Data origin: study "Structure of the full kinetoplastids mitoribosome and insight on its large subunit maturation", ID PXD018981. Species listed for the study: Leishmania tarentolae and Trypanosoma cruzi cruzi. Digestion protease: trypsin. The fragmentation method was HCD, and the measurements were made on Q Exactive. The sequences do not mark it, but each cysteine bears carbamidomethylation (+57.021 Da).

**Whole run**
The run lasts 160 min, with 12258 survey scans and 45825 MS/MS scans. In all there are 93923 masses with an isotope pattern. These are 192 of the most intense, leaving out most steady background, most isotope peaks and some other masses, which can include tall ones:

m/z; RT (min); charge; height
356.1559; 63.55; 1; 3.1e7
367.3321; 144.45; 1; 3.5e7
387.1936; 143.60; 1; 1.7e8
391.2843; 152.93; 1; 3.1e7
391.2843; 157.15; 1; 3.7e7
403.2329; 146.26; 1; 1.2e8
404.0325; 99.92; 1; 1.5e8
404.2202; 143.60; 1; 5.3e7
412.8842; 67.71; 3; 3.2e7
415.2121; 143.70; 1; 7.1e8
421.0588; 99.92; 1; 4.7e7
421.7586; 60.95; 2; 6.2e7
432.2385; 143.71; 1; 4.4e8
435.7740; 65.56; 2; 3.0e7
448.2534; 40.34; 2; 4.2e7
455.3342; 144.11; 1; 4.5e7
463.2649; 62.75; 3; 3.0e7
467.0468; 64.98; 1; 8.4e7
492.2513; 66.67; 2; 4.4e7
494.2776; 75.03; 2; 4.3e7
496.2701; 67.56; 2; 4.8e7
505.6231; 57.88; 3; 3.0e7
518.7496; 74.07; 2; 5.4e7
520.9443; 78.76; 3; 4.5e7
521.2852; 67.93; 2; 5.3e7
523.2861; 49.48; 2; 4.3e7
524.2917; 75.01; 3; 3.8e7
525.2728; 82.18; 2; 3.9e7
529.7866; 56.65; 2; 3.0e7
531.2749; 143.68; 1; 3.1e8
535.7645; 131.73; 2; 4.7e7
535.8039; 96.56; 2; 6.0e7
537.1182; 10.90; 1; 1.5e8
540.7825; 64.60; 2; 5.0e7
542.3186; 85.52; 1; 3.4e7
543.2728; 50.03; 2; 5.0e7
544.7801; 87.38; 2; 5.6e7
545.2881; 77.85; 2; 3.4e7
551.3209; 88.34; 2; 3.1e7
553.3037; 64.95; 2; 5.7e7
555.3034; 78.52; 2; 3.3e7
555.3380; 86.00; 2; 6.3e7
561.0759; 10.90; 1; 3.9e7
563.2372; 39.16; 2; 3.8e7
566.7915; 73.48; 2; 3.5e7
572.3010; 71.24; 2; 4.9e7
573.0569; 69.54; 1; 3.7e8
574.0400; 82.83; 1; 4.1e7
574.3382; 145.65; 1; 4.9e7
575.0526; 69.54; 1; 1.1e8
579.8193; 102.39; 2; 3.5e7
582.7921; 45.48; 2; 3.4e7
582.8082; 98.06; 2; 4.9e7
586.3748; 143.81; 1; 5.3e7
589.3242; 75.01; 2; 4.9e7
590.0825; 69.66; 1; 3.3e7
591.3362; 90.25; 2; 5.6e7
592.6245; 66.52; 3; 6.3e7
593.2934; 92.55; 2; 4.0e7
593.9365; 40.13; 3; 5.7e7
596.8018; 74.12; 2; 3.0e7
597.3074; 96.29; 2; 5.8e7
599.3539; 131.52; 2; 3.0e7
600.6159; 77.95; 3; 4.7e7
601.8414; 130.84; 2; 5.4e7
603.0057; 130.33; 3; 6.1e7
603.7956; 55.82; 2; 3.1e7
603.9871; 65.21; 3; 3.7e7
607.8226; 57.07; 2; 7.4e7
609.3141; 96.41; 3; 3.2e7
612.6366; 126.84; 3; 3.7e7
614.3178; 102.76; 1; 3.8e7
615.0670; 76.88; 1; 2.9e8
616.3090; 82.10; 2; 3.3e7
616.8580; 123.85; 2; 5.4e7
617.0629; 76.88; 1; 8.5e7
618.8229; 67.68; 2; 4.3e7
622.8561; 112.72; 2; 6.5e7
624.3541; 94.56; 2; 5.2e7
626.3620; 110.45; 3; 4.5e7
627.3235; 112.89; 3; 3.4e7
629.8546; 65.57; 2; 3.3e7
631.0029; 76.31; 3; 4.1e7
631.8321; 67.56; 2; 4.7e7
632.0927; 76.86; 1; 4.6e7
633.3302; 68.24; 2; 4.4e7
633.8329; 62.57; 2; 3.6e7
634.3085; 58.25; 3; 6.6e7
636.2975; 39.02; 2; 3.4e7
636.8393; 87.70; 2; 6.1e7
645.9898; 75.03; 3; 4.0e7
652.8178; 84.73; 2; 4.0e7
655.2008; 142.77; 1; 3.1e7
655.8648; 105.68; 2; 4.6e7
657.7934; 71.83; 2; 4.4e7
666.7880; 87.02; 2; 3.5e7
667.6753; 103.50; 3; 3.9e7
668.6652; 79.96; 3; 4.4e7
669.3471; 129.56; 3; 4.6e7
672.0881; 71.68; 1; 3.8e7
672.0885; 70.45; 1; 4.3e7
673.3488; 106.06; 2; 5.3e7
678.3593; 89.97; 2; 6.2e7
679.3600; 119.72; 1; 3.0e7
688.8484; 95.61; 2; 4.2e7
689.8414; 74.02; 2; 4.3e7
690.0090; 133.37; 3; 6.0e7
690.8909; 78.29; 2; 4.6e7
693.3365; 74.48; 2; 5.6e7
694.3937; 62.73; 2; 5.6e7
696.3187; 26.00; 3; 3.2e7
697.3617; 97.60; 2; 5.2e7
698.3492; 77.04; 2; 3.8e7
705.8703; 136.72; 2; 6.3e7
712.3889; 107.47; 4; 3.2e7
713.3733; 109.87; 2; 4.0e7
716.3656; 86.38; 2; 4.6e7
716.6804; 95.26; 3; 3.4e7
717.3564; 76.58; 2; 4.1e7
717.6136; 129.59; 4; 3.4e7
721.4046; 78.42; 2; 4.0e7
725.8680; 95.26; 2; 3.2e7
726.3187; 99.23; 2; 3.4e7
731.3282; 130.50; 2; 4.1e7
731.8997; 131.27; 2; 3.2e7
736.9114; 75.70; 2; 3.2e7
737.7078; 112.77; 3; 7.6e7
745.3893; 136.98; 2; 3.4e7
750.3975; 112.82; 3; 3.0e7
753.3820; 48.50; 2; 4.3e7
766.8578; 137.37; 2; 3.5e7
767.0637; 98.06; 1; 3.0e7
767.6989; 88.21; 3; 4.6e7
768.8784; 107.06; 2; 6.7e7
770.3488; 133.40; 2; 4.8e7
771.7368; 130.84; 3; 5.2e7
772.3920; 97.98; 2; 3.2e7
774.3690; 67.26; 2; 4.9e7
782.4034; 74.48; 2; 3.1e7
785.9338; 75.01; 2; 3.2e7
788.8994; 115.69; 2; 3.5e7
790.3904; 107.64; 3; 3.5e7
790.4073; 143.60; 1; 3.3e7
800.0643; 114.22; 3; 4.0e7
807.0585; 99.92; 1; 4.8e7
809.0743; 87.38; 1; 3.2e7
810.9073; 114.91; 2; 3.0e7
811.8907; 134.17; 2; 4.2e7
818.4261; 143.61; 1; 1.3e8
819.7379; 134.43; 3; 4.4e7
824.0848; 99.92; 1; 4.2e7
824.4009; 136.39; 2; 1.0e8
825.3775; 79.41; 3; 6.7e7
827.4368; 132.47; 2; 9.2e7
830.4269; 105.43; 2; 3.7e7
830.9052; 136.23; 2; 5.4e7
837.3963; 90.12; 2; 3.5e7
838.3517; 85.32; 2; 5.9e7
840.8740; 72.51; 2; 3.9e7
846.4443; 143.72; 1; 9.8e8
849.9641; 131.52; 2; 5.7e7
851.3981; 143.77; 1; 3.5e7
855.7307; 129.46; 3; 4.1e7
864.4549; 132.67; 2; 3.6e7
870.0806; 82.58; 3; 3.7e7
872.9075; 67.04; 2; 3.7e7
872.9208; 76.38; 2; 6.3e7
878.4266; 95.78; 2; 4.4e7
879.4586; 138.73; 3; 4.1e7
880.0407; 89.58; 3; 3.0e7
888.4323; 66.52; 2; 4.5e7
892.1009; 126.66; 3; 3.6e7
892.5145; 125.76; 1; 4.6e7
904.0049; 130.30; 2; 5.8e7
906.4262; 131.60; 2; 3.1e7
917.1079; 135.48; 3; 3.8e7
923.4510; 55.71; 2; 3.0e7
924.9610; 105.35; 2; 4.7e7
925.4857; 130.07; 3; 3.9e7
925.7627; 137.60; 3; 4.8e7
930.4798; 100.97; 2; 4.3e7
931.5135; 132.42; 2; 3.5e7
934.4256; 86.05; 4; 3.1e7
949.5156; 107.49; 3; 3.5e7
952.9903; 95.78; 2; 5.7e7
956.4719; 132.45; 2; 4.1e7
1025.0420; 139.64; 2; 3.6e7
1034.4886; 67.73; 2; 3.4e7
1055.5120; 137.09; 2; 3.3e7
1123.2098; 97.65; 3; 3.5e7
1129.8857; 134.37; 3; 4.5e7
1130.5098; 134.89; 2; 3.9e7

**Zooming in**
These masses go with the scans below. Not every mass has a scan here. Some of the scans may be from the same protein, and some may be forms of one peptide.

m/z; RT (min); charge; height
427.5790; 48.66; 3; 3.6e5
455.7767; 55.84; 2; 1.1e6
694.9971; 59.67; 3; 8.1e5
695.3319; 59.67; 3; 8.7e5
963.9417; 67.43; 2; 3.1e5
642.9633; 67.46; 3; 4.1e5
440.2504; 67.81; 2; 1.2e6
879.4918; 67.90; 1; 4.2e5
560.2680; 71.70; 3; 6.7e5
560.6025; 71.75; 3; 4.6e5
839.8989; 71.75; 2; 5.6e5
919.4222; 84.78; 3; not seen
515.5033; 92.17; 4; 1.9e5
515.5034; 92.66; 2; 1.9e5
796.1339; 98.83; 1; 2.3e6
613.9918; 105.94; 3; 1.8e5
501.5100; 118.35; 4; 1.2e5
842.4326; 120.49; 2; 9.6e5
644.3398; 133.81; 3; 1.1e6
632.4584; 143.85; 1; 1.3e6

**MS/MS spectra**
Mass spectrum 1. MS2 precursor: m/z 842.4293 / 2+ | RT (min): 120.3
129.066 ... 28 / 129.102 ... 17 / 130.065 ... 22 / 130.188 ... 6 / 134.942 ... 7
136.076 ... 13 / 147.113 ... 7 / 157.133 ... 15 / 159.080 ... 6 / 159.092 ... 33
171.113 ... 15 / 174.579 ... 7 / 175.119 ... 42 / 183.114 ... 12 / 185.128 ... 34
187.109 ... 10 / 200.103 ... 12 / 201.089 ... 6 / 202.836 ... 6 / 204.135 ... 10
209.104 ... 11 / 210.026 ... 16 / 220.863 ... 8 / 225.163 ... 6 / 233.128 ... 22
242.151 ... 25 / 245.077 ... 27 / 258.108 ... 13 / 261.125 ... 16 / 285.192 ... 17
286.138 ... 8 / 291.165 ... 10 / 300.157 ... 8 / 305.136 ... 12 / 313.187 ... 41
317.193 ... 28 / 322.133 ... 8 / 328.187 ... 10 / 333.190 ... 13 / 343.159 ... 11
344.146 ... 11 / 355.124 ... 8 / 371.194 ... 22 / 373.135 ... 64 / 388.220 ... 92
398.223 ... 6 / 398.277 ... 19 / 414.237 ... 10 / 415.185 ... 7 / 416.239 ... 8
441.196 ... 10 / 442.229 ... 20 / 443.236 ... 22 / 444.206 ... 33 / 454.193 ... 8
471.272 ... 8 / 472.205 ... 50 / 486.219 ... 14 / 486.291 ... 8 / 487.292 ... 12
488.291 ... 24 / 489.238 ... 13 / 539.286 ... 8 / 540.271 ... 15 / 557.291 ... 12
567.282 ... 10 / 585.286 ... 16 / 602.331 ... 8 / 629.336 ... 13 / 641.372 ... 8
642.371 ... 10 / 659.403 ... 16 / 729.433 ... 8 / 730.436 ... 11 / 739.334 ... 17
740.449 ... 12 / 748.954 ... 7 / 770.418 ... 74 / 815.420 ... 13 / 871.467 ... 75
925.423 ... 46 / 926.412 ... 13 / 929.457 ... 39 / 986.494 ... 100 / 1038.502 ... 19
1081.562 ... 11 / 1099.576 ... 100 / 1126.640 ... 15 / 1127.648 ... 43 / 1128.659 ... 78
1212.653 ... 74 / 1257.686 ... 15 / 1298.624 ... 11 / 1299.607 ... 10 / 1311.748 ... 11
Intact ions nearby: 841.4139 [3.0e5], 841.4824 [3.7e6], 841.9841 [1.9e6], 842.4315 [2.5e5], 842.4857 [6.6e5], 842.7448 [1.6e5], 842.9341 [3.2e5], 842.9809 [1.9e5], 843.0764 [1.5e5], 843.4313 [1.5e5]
Call: GAEDVLLDTPALGDAAR
Probability: 99%
From: Uncharacterized protein (LtaPh_3023500, A0A640KM91)
Fragment matches:
129.066	b2
175.119	y1
242.151	ALG internal
258.108	b3
286.138	LGD internal
317.193	y3
328.187	DVL internal
344.146	EDV internal
355.124	b4-H2O
373.135	b4
415.185	AEDV internal
444.206	a5
454.193	b5-H2O
472.205	b5
489.238	y5
557.291	a6
567.282	b6-H2O
585.286	b6
602.331	y6
770.418	y8
871.467	y9
986.494	y10
1081.562	y11-H2O
1099.576	y11
1212.653	y12
Another precursor seems to contribute: IAAGLEPSTLAGIVPSGK [z=2] - y1 147.113, b2 185.128, y2 204.135, y3 291.165, b4 313.187, y4 388.220, y5 487.292

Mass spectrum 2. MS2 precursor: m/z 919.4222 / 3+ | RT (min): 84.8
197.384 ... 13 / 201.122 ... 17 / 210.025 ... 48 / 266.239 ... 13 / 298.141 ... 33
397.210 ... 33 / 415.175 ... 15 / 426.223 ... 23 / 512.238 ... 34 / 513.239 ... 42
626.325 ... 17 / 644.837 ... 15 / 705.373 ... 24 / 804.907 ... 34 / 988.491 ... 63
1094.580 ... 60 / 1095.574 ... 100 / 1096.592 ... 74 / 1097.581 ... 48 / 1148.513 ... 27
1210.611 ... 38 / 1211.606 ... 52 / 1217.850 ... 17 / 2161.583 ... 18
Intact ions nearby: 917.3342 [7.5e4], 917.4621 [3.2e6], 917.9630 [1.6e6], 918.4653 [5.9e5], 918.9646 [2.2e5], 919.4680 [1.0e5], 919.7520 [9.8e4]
Call: no confident match

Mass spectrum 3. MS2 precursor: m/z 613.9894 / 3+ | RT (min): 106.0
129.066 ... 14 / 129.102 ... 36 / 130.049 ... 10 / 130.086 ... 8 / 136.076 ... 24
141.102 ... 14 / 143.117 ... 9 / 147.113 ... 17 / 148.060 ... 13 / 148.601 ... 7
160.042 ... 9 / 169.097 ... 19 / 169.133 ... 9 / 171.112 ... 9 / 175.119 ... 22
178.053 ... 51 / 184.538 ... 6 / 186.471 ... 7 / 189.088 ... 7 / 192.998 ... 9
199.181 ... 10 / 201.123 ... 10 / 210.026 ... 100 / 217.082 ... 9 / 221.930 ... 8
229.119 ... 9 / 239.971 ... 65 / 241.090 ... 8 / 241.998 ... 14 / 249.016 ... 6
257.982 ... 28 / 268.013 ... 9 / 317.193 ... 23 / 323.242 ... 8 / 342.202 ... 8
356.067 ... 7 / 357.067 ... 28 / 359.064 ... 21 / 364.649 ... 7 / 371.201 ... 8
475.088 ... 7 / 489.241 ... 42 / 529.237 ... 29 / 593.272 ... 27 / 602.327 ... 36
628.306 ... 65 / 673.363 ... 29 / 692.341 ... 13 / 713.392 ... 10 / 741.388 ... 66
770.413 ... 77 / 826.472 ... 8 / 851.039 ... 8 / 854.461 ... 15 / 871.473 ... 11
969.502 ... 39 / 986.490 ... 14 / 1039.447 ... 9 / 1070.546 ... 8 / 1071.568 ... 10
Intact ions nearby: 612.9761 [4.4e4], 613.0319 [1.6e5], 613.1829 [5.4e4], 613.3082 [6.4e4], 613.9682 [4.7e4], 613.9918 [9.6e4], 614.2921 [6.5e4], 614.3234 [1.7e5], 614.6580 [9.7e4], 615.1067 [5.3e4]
Relative to scan 1, this peptide measures about 156.10 Da heavier. The peaks in common include scan 1's y1, y3, y5, y6, y8 and y10. Shifted by that mass: scan 1's b4 to 529.237 (b5 here), b5 to 628.306 (b6 here), b6 to 741.388 (b7 here).
Call: RGAEDVLLDTPALGDAAR
Probability: 99%
From: Uncharacterized protein (LtaPh_3023500, A0A640KM91)
Fragment matches:
175.119	y1
317.193	y3
342.202	LLD internal
371.201	b7 2+
489.241	y5
529.237	b5
602.327	y6
628.306	b6
673.363	y7
713.392	a7
741.388	b7
770.413	y8
969.502	b9
986.490	y10
1070.546	b10

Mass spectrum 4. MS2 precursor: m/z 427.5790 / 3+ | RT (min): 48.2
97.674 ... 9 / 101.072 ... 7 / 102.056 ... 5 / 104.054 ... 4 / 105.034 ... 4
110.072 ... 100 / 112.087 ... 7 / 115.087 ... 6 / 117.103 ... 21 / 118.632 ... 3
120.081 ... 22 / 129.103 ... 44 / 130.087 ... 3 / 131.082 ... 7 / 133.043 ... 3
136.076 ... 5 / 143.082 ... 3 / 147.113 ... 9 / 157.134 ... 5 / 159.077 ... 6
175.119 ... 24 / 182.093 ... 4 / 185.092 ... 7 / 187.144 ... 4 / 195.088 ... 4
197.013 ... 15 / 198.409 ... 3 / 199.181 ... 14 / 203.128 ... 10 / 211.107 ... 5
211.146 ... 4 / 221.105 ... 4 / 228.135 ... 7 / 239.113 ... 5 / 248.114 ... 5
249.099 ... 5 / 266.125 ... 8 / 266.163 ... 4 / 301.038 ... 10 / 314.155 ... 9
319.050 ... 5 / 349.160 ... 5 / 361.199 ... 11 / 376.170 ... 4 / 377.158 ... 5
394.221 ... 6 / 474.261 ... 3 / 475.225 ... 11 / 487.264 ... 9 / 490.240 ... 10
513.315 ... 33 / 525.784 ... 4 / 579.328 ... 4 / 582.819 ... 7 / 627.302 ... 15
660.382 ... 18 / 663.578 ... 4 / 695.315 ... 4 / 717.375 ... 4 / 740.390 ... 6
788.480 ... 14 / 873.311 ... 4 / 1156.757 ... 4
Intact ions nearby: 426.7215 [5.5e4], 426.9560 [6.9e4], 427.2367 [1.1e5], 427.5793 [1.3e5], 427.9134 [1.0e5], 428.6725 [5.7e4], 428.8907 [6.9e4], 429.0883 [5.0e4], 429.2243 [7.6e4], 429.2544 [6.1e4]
Call: VQAGHKFPQLR
Probability: 85%
Alternatives: another sequence or form (15%)
From: Uncharacterized protein (LtaPh_3023500, A0A640KM91)
Fragment matches:
101.072	Q immonium
110.072	H immonium
112.087	R-NH3 immonium
120.081	F immonium
175.119	y1
211.107	b2-NH3
228.135	b2
266.125	AGH internal
394.221	AGHK internal
513.315	y4
582.819	y10-NH3 2+
660.382	y5
788.480	y6

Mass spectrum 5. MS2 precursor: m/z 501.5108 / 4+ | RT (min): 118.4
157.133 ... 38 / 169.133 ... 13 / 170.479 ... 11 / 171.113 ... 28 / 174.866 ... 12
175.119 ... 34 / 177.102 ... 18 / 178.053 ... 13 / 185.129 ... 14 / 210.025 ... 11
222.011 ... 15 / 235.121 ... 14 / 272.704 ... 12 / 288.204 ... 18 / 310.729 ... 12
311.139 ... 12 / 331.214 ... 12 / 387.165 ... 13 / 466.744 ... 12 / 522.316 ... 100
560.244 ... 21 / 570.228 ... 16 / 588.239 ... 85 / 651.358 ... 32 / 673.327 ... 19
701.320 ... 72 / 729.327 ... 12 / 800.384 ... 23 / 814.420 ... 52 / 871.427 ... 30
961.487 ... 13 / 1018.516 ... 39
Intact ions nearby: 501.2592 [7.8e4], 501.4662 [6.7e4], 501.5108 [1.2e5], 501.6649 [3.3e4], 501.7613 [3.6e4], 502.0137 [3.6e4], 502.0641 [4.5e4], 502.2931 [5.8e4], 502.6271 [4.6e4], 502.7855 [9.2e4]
Call: RDDNSLVALGFYEPHLR isolated at M+1
Probability: 99%
From: Uncharacterized protein (LtaPh_3023500, A0A640KM91)
Fragment matches:
157.133	AL-CO internal
171.113	VA internal
175.119	y1
185.129	AL internal
235.121	PH internal
288.204	y2
311.139	FY internal
387.165	b3
522.316	y4
560.244	a5
570.228	b5-H2O
588.239	b5
651.358	y5
673.327	a6
701.320	b6
800.384	b7
814.420	y6
871.427	b8
961.487	y7
1018.516	y8

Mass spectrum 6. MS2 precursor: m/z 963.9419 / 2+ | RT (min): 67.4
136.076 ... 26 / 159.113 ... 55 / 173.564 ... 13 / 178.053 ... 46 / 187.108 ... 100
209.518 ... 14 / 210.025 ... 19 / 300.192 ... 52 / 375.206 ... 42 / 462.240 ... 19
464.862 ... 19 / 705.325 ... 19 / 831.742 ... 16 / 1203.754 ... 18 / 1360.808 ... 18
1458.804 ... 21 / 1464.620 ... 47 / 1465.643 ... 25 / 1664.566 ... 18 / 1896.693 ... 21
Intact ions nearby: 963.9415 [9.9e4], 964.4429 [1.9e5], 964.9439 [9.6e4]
Call: SVLYGGDESKADQDSPMK
Probability: 90%
From: Uncharacterized protein (LtaPh_3023500, A0A640KM91)
Fragment matches:
136.076	Y immonium
159.113	a2
187.108	b2
300.192	b3
375.206	y3
462.240	y4
705.325	y6
1464.620	y14
1465.643	b14

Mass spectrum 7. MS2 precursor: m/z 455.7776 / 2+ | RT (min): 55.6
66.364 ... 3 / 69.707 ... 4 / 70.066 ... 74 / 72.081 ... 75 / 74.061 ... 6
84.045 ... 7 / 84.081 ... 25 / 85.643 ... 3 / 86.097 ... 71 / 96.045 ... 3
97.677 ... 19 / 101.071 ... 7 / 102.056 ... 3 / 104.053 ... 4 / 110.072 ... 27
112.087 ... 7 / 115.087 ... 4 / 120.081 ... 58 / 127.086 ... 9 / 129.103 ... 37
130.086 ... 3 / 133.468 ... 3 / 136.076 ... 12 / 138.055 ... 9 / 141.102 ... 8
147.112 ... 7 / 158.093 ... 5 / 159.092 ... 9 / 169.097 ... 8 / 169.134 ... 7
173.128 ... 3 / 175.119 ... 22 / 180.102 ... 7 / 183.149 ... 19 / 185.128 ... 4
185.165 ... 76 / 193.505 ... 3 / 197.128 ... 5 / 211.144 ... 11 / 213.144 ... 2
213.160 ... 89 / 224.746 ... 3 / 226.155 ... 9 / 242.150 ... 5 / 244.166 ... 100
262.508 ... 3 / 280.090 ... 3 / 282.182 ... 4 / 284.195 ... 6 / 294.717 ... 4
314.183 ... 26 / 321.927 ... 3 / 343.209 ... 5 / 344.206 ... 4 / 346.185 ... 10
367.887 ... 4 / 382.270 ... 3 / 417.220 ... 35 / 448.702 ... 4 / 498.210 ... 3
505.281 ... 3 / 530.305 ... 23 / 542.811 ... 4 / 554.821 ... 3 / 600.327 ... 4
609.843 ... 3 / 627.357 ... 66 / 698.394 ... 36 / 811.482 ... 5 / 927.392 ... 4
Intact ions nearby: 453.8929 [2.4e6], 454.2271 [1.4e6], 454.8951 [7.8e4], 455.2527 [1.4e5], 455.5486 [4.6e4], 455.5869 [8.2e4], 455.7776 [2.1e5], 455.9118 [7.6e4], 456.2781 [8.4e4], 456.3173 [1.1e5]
Call: VLAPLAGNR
Probability: 99%
From: Uncharacterized protein (LtaPh_3023500, A0A640KM91)
Fragment matches:
70.066	P immonium
72.081	V immonium
86.097	L/I immonium
112.087	R-NH3 immonium
141.102	AP-CO internal
158.093	y1-NH3
169.097	AP internal
175.119	y1
183.149	PL-CO internal
185.128	LA internal
185.165	a2
211.144	PL internal
213.160	b2
242.150	LAG internal
282.182	LAP internal
284.195	b3
314.183	y6 2+
346.185	y3
417.220	y4
530.305	y5
627.357	y6
698.394	y7
811.482	y8

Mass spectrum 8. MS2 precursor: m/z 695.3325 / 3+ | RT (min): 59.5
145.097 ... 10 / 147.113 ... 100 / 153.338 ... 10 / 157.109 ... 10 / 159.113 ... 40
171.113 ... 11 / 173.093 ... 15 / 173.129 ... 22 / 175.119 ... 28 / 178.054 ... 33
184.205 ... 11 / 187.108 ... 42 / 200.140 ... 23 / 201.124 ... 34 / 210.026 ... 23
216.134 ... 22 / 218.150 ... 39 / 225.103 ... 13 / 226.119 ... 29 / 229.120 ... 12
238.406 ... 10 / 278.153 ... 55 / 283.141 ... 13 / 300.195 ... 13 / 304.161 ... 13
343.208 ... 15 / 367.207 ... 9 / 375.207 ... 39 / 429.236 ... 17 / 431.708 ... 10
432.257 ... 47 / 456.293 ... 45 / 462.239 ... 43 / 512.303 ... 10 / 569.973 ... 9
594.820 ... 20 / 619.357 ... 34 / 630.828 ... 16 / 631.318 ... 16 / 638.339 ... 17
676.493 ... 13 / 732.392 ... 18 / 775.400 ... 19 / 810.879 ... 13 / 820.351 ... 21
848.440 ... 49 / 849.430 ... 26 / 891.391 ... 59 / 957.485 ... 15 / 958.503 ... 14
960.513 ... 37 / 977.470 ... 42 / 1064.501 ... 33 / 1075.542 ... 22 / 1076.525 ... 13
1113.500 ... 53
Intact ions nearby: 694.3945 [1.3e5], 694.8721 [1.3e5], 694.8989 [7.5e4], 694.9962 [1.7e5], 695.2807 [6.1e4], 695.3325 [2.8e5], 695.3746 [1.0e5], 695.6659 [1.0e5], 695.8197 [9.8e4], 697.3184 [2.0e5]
Call: RSVLYGGDESKADQDSPMK isolated at M+1
Probability: 99%
From: Uncharacterized protein (LtaPh_3023500, A0A640KM91)
Fragment matches:
147.113	y1
278.153	y2
343.208	b3
367.207	b7 2+
375.207	y3
456.293	b4
462.239	y4
619.357	b5
820.351	y7
891.391	y8
977.470	b9
1064.501	b10

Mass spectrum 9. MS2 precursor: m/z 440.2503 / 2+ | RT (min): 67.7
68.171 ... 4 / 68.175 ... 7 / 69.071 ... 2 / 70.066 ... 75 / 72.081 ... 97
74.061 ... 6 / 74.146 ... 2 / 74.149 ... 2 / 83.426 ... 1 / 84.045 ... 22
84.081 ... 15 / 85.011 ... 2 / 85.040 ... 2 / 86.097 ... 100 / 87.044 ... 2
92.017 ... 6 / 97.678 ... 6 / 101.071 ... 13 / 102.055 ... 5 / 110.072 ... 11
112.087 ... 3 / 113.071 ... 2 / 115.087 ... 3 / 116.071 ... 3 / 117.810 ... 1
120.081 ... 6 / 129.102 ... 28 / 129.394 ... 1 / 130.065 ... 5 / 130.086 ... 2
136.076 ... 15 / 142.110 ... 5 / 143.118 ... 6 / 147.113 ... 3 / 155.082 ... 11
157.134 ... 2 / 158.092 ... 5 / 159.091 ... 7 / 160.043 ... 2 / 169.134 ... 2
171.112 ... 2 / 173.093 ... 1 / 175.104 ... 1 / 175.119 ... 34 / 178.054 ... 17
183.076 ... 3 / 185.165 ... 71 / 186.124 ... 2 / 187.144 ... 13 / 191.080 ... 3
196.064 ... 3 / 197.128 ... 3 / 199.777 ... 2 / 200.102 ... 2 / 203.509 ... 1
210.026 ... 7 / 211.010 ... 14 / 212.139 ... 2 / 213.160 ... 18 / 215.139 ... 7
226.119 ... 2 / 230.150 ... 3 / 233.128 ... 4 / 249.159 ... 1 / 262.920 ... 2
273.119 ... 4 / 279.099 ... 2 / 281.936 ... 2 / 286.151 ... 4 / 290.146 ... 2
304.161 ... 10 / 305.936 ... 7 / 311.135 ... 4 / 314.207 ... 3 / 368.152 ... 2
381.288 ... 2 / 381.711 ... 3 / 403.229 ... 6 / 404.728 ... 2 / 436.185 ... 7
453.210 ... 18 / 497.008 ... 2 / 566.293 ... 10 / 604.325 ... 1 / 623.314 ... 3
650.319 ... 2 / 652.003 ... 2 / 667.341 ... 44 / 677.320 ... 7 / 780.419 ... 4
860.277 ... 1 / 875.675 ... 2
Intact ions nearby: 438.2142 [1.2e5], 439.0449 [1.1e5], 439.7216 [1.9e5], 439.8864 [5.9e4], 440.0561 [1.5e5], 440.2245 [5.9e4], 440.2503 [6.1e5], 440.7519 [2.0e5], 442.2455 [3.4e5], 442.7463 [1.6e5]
Call: VLTIYDR
Probability: 99%
From: Uncharacterized protein (LtaPh_3023500, A0A640KM91)
Fragment matches:
72.081	V immonium
74.061	T immonium
86.097	L/I immonium
112.087	R-NH3 immonium
136.076	Y immonium
158.092	y1-NH3
175.119	y1
185.165	a2
187.144	LT-CO internal
197.128	LT-H2O internal
213.160	b2
215.139	LT internal
273.119	y2-NH3
279.099	YD internal
290.146	y2
314.207	b3
381.711	y6-H2O 2+
436.185	y3-NH3
453.210	y3
566.293	y4
650.319	y5-NH3
667.341	y5
780.419	y6

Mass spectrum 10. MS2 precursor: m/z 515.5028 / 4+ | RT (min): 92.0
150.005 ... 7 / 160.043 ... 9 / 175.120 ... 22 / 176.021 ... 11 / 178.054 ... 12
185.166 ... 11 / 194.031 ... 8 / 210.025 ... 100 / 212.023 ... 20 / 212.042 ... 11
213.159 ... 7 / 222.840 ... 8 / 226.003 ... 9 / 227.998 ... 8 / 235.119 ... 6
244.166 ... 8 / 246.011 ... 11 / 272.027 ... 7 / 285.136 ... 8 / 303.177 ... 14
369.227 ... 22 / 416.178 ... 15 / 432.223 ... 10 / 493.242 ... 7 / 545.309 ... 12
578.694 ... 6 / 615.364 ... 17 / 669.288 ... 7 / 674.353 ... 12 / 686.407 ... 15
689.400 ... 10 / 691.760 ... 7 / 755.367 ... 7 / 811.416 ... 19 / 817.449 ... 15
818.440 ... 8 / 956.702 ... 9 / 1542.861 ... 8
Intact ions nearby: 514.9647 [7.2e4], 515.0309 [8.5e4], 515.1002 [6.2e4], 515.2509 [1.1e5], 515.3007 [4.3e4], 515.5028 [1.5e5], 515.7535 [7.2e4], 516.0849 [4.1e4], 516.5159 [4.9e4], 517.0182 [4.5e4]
Call: MFHPSSVDFAKHELEAGR isolated at M+1
Probability: 90%
From: Uncharacterized protein (LtaPh_3023500, A0A640KM91)
Fragment matches:
175.120	y1
303.177	y3
416.178	b3
432.223	y4
545.309	y5
669.288	b6-H2O
674.353	y6
811.416	y7

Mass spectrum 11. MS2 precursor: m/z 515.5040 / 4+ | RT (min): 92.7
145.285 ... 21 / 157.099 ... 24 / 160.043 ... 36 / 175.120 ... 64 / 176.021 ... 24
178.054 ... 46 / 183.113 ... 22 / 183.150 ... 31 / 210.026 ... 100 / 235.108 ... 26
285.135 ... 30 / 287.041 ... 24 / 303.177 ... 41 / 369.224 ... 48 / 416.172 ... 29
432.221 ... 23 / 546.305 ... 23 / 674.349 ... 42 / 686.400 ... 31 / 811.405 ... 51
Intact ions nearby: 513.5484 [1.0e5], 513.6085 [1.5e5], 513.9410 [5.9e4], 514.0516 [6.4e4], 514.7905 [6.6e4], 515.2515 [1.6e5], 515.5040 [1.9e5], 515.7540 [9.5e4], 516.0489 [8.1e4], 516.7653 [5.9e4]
Call: MFHPSSVDFAKHELEAGR isolated at M+1
Probability: 90%
From: Uncharacterized protein (LtaPh_3023500, A0A640KM91)
Fragment matches:
175.120	y1
303.177	y3
416.172	b3
432.221	y4
674.349	y6
811.405	y7

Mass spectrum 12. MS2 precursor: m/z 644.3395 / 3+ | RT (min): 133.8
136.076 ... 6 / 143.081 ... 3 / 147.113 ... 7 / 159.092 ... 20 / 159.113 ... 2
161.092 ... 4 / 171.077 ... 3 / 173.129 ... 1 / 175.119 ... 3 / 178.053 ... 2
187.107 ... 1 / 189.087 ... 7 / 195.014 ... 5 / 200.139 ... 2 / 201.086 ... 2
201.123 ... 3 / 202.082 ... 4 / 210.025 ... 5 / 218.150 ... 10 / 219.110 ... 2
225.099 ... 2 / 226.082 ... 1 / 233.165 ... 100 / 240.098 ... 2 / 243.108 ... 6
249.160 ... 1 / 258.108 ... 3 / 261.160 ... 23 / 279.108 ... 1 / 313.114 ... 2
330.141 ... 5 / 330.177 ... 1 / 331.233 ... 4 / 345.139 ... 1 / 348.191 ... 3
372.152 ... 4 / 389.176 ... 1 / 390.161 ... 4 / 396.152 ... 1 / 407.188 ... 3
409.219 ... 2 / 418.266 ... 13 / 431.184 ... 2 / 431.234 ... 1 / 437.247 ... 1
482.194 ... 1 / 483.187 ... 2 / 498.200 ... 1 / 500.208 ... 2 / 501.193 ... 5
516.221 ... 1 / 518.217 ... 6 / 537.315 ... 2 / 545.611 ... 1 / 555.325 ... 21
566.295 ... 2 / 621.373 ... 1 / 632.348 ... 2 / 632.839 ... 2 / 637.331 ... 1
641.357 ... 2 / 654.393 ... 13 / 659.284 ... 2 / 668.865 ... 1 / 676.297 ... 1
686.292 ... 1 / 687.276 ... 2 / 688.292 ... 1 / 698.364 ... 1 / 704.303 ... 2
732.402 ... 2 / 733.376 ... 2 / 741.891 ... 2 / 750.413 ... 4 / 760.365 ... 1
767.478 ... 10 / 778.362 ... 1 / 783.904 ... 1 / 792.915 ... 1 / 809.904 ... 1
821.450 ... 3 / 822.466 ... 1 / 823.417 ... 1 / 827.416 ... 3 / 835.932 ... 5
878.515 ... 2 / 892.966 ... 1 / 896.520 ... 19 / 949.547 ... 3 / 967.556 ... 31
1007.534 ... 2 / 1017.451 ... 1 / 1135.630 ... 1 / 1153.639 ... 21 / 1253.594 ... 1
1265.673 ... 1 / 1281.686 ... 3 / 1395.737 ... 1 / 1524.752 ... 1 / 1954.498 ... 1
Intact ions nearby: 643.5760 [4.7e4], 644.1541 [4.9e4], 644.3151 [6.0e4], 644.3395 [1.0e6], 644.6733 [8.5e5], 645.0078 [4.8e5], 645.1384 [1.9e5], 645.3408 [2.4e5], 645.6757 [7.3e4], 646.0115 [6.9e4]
Call: FLSTSNQWAELVHSLAK
Probability: 99%
From: Uncharacterized protein (LtaPh_3023500, A0A640KM91)
Fragment matches:
147.113	y1
159.092	W immonium
161.092	ST-CO internal
171.077	ST-H2O internal
189.087	ST internal
200.139	y2-H2O
201.086	AE internal
201.123	y2-NH3
202.082	SN internal
218.150	y2
225.099	HS internal
233.165	a2
243.108	NQ internal
261.160	b2
330.141	SNQ internal
331.233	y3
348.191	b3
390.161	STSN internal
409.219	HSLA internal
418.266	y4
437.247	LVHS internal
516.221	SNQW internal
537.315	y5-H2O
555.325	y5
632.348	y11-H2O 2+
632.839	y11-NH3 2+
641.357	y11 2+
654.393	y6
733.376	y13-NH3 2+
741.891	y13 2+
760.365	b7-H2O
767.478	y7
783.904	y14-NH3 2+
827.416	y15-NH3 2+
835.932	y15 2+
878.515	y8-H2O
896.520	y8
949.547	y9-H2O
967.556	y9
1135.630	y10-H2O
1153.639	y10
1281.686	y11
1395.737	y12

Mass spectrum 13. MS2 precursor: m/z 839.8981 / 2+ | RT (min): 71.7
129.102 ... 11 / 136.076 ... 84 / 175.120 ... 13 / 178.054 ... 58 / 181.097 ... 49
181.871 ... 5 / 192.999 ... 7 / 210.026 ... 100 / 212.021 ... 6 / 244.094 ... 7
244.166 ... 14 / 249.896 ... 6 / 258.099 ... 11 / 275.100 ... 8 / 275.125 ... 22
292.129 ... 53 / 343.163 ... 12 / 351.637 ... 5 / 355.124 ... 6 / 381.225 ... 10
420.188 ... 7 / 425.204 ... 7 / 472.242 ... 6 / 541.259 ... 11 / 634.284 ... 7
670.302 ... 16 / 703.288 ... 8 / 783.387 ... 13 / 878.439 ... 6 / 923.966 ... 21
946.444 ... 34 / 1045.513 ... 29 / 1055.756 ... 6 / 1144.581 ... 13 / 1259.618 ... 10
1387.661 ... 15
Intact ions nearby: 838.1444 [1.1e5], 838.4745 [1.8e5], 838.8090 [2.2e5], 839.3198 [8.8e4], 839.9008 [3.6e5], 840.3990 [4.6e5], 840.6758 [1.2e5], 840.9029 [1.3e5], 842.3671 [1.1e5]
Call: YQQDVVYIECHPK
Probability: 99%
From: Uncharacterized protein (LtaPh_3023500, A0A640KM91)
Fragment matches:
129.102	y1-H2O
136.076	Y immonium
244.094	QD internal
244.166	y2
275.100	b2-NH3
292.129	b2
343.163	QDV internal
381.225	y3
420.188	b3
541.259	y4
634.284	b5
670.302	y5
783.387	y6
946.444	y7
1045.513	y8
1144.581	y9
1259.618	y10
1387.661	y11

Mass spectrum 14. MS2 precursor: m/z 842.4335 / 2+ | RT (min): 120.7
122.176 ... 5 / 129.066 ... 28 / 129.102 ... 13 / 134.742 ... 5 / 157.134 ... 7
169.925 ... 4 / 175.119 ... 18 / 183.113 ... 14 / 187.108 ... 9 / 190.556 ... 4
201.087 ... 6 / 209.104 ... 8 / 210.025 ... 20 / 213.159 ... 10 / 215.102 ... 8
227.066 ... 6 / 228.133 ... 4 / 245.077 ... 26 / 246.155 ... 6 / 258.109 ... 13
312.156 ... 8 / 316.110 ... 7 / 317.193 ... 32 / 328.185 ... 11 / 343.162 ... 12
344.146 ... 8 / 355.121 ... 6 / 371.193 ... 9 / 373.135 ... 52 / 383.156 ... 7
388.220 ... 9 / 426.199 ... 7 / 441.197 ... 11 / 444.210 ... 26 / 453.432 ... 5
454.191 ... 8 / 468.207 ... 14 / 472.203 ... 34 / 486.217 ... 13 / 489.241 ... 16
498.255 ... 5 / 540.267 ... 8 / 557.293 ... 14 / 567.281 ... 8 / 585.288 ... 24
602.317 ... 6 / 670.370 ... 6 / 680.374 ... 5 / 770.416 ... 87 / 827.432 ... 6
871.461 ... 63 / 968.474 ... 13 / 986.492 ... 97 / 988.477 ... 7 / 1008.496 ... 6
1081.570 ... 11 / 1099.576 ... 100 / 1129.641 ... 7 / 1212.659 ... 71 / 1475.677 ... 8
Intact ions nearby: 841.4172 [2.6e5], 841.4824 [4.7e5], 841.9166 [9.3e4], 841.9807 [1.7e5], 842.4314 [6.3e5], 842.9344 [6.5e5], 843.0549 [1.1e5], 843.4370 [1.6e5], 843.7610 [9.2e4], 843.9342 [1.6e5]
The same precursor as scan 1 and at about the same time. Shared peaks include that scan's y1, y3, y5, y8, y9, y10, y11 and y12.
Call: GAEDVLLDTPALGDAAR
Probability: 99%
From: Uncharacterized protein (LtaPh_3023500, A0A640KM91)
Fragment matches:
129.066	b2
175.119	y1
187.108	DV-CO internal
201.087	AE internal
213.159	VL internal
215.102	DV internal
227.066	ED-H2O internal
245.077	ED internal
246.155	y2
258.109	b3
317.193	y3
328.185	DVL internal
344.146	EDV internal
355.121	b4-H2O
373.135	b4
444.210	a5
454.191	b5-H2O
472.203	b5
489.241	y5
557.293	a6
567.281	b6-H2O
585.288	b6
770.416	y8
871.461	y9
968.474	y10-H2O
986.492	y10
1081.570	y11-H2O
1099.576	y11
1212.659	y12

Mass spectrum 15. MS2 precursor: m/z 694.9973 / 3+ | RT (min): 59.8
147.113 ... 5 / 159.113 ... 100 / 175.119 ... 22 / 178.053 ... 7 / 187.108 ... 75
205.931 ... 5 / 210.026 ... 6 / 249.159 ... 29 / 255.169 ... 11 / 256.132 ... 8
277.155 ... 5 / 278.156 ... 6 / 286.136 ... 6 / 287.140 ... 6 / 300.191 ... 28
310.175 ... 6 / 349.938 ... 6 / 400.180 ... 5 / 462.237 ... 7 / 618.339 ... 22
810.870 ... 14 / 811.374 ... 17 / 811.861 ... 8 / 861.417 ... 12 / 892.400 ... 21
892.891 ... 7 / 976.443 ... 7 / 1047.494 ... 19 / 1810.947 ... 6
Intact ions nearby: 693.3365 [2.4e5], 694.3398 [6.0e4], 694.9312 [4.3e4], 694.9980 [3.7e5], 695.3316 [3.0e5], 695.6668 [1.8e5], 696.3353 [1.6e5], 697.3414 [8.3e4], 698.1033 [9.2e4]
Compared with scan 6, the neutral mass is about 156.10 Da heavier. The peaks in common include scan 6's b2 and b3. Shifted by that mass: scan 6's y4 to 618.339 (y5 here), y6 to 861.417 (y7 here).
Call: SVLYGGDESKADQDSPMKR
Probability: 90%
From: Uncharacterized protein (LtaPh_3023500, A0A640KM91)
Fragment matches:
159.113	a2
175.119	y1
187.108	b2
249.159	LY-CO internal
277.155	LY internal
300.191	b3
618.339	y5
810.870	y15 2+
811.374	y15 2+ isotope
861.417	y7
892.400	y16 2+
976.443	y8
1047.494	y9

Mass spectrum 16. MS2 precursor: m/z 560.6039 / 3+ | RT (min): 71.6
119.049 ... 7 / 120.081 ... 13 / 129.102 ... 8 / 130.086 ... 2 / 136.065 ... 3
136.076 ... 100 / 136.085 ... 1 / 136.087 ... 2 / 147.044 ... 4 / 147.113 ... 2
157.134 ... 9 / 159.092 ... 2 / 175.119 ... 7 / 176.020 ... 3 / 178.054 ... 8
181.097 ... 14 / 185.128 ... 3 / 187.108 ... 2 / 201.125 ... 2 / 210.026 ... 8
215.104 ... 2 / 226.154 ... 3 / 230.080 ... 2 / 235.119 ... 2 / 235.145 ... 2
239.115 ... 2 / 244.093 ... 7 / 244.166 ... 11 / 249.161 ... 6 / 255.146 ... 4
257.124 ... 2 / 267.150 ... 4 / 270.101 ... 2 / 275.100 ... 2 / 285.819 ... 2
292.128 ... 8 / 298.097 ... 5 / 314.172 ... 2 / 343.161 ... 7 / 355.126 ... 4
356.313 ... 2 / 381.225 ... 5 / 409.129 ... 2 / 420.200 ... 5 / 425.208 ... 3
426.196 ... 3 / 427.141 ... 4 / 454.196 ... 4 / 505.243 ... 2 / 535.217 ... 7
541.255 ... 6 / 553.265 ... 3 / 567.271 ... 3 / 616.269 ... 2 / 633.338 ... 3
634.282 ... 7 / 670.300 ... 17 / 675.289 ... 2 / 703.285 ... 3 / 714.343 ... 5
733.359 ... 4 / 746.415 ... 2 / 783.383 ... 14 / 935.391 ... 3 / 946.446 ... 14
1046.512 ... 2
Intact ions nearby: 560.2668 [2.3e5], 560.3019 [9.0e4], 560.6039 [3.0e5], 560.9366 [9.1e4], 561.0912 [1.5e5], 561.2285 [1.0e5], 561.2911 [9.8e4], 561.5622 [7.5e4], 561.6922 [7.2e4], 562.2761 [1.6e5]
Call: YQQDVVYIECHPK isolated at M+1
Probability: 99%
From: Uncharacterized protein (LtaPh_3023500, A0A640KM91)
Fragment matches:
129.102	y1-H2O
130.086	y1-NH3
136.076	Y immonium
147.113	y1
187.108	DV-CO internal
215.104	DV internal
226.154	y2-H2O
235.119	HP internal
244.093	QD internal
244.166	y2
257.124	QQ internal
270.101	CH-CO internal
275.100	b2-NH3
292.128	b2
298.097	CH internal
314.172	DVV internal
343.161	QDV internal
381.225	y3
409.129	ECH-H2O internal
427.141	ECH internal
535.217	b4
541.255	y4
616.269	b5-H2O
634.282	b5
670.300	y5
733.359	b6
783.383	y6
946.446	y7

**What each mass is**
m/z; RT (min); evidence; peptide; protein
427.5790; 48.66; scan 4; VQAGHKFPQLR; Uncharacterized protein (A0A640KM91)
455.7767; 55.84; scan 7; VLAPLAGNR; Uncharacterized protein (A0A640KM91)
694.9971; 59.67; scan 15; SVLYGGDESKADQDSPMKR; Uncharacterized protein (A0A640KM91)
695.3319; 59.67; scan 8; RSVLYGGDESKADQDSPMK isolated at M+1; Uncharacterized protein (A0A640KM91)
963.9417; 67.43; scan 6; SVLYGGDESKADQDSPMK; Uncharacterized protein (A0A640KM91)
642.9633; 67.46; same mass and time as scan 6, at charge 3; SVLYGGDESKADQDSPMK; Uncharacterized protein (A0A640KM91)
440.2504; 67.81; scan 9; VLTIYDR; Uncharacterized protein (A0A640KM91)
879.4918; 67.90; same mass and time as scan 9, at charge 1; VLTIYDR; Uncharacterized protein (A0A640KM91)
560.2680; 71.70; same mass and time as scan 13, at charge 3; YQQDVVYIECHPK; Uncharacterized protein (A0A640KM91)
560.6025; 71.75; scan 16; YQQDVVYIECHPK isolated at M+1; Uncharacterized protein (A0A640KM91)
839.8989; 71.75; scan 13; YQQDVVYIECHPK; Uncharacterized protein (A0A640KM91)
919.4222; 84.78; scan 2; unknown; -
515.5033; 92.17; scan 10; MFHPSSVDFAKHELEAGR isolated at M+1; Uncharacterized protein (A0A640KM91)
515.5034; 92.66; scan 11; MFHPSSVDFAKHELEAGR isolated at M+1; Uncharacterized protein (A0A640KM91)
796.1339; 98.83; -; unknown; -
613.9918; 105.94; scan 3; RGAEDVLLDTPALGDAAR; Uncharacterized protein (A0A640KM91)
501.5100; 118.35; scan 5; RDDNSLVALGFYEPHLR isolated at M+1; Uncharacterized protein (A0A640KM91)
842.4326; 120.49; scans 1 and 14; GAEDVLLDTPALGDAAR; Uncharacterized protein (A0A640KM91)
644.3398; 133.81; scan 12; FLSTSNQWAELVHSLAK; Uncharacterized protein (A0A640KM91)
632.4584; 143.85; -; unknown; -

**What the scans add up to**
- Scans 1, 3, 4, 5, 6, 7, 8, 9, 10, 11, 12, 13, 14, 15 and 16: 12 peptides of Uncharacterized protein (LtaPh_3023500, A0A640KM91). These scans cover residues 5-24, 45-62, 68-84, 176-193, 252-258, 316-345 and 373-392 of its 464 residues.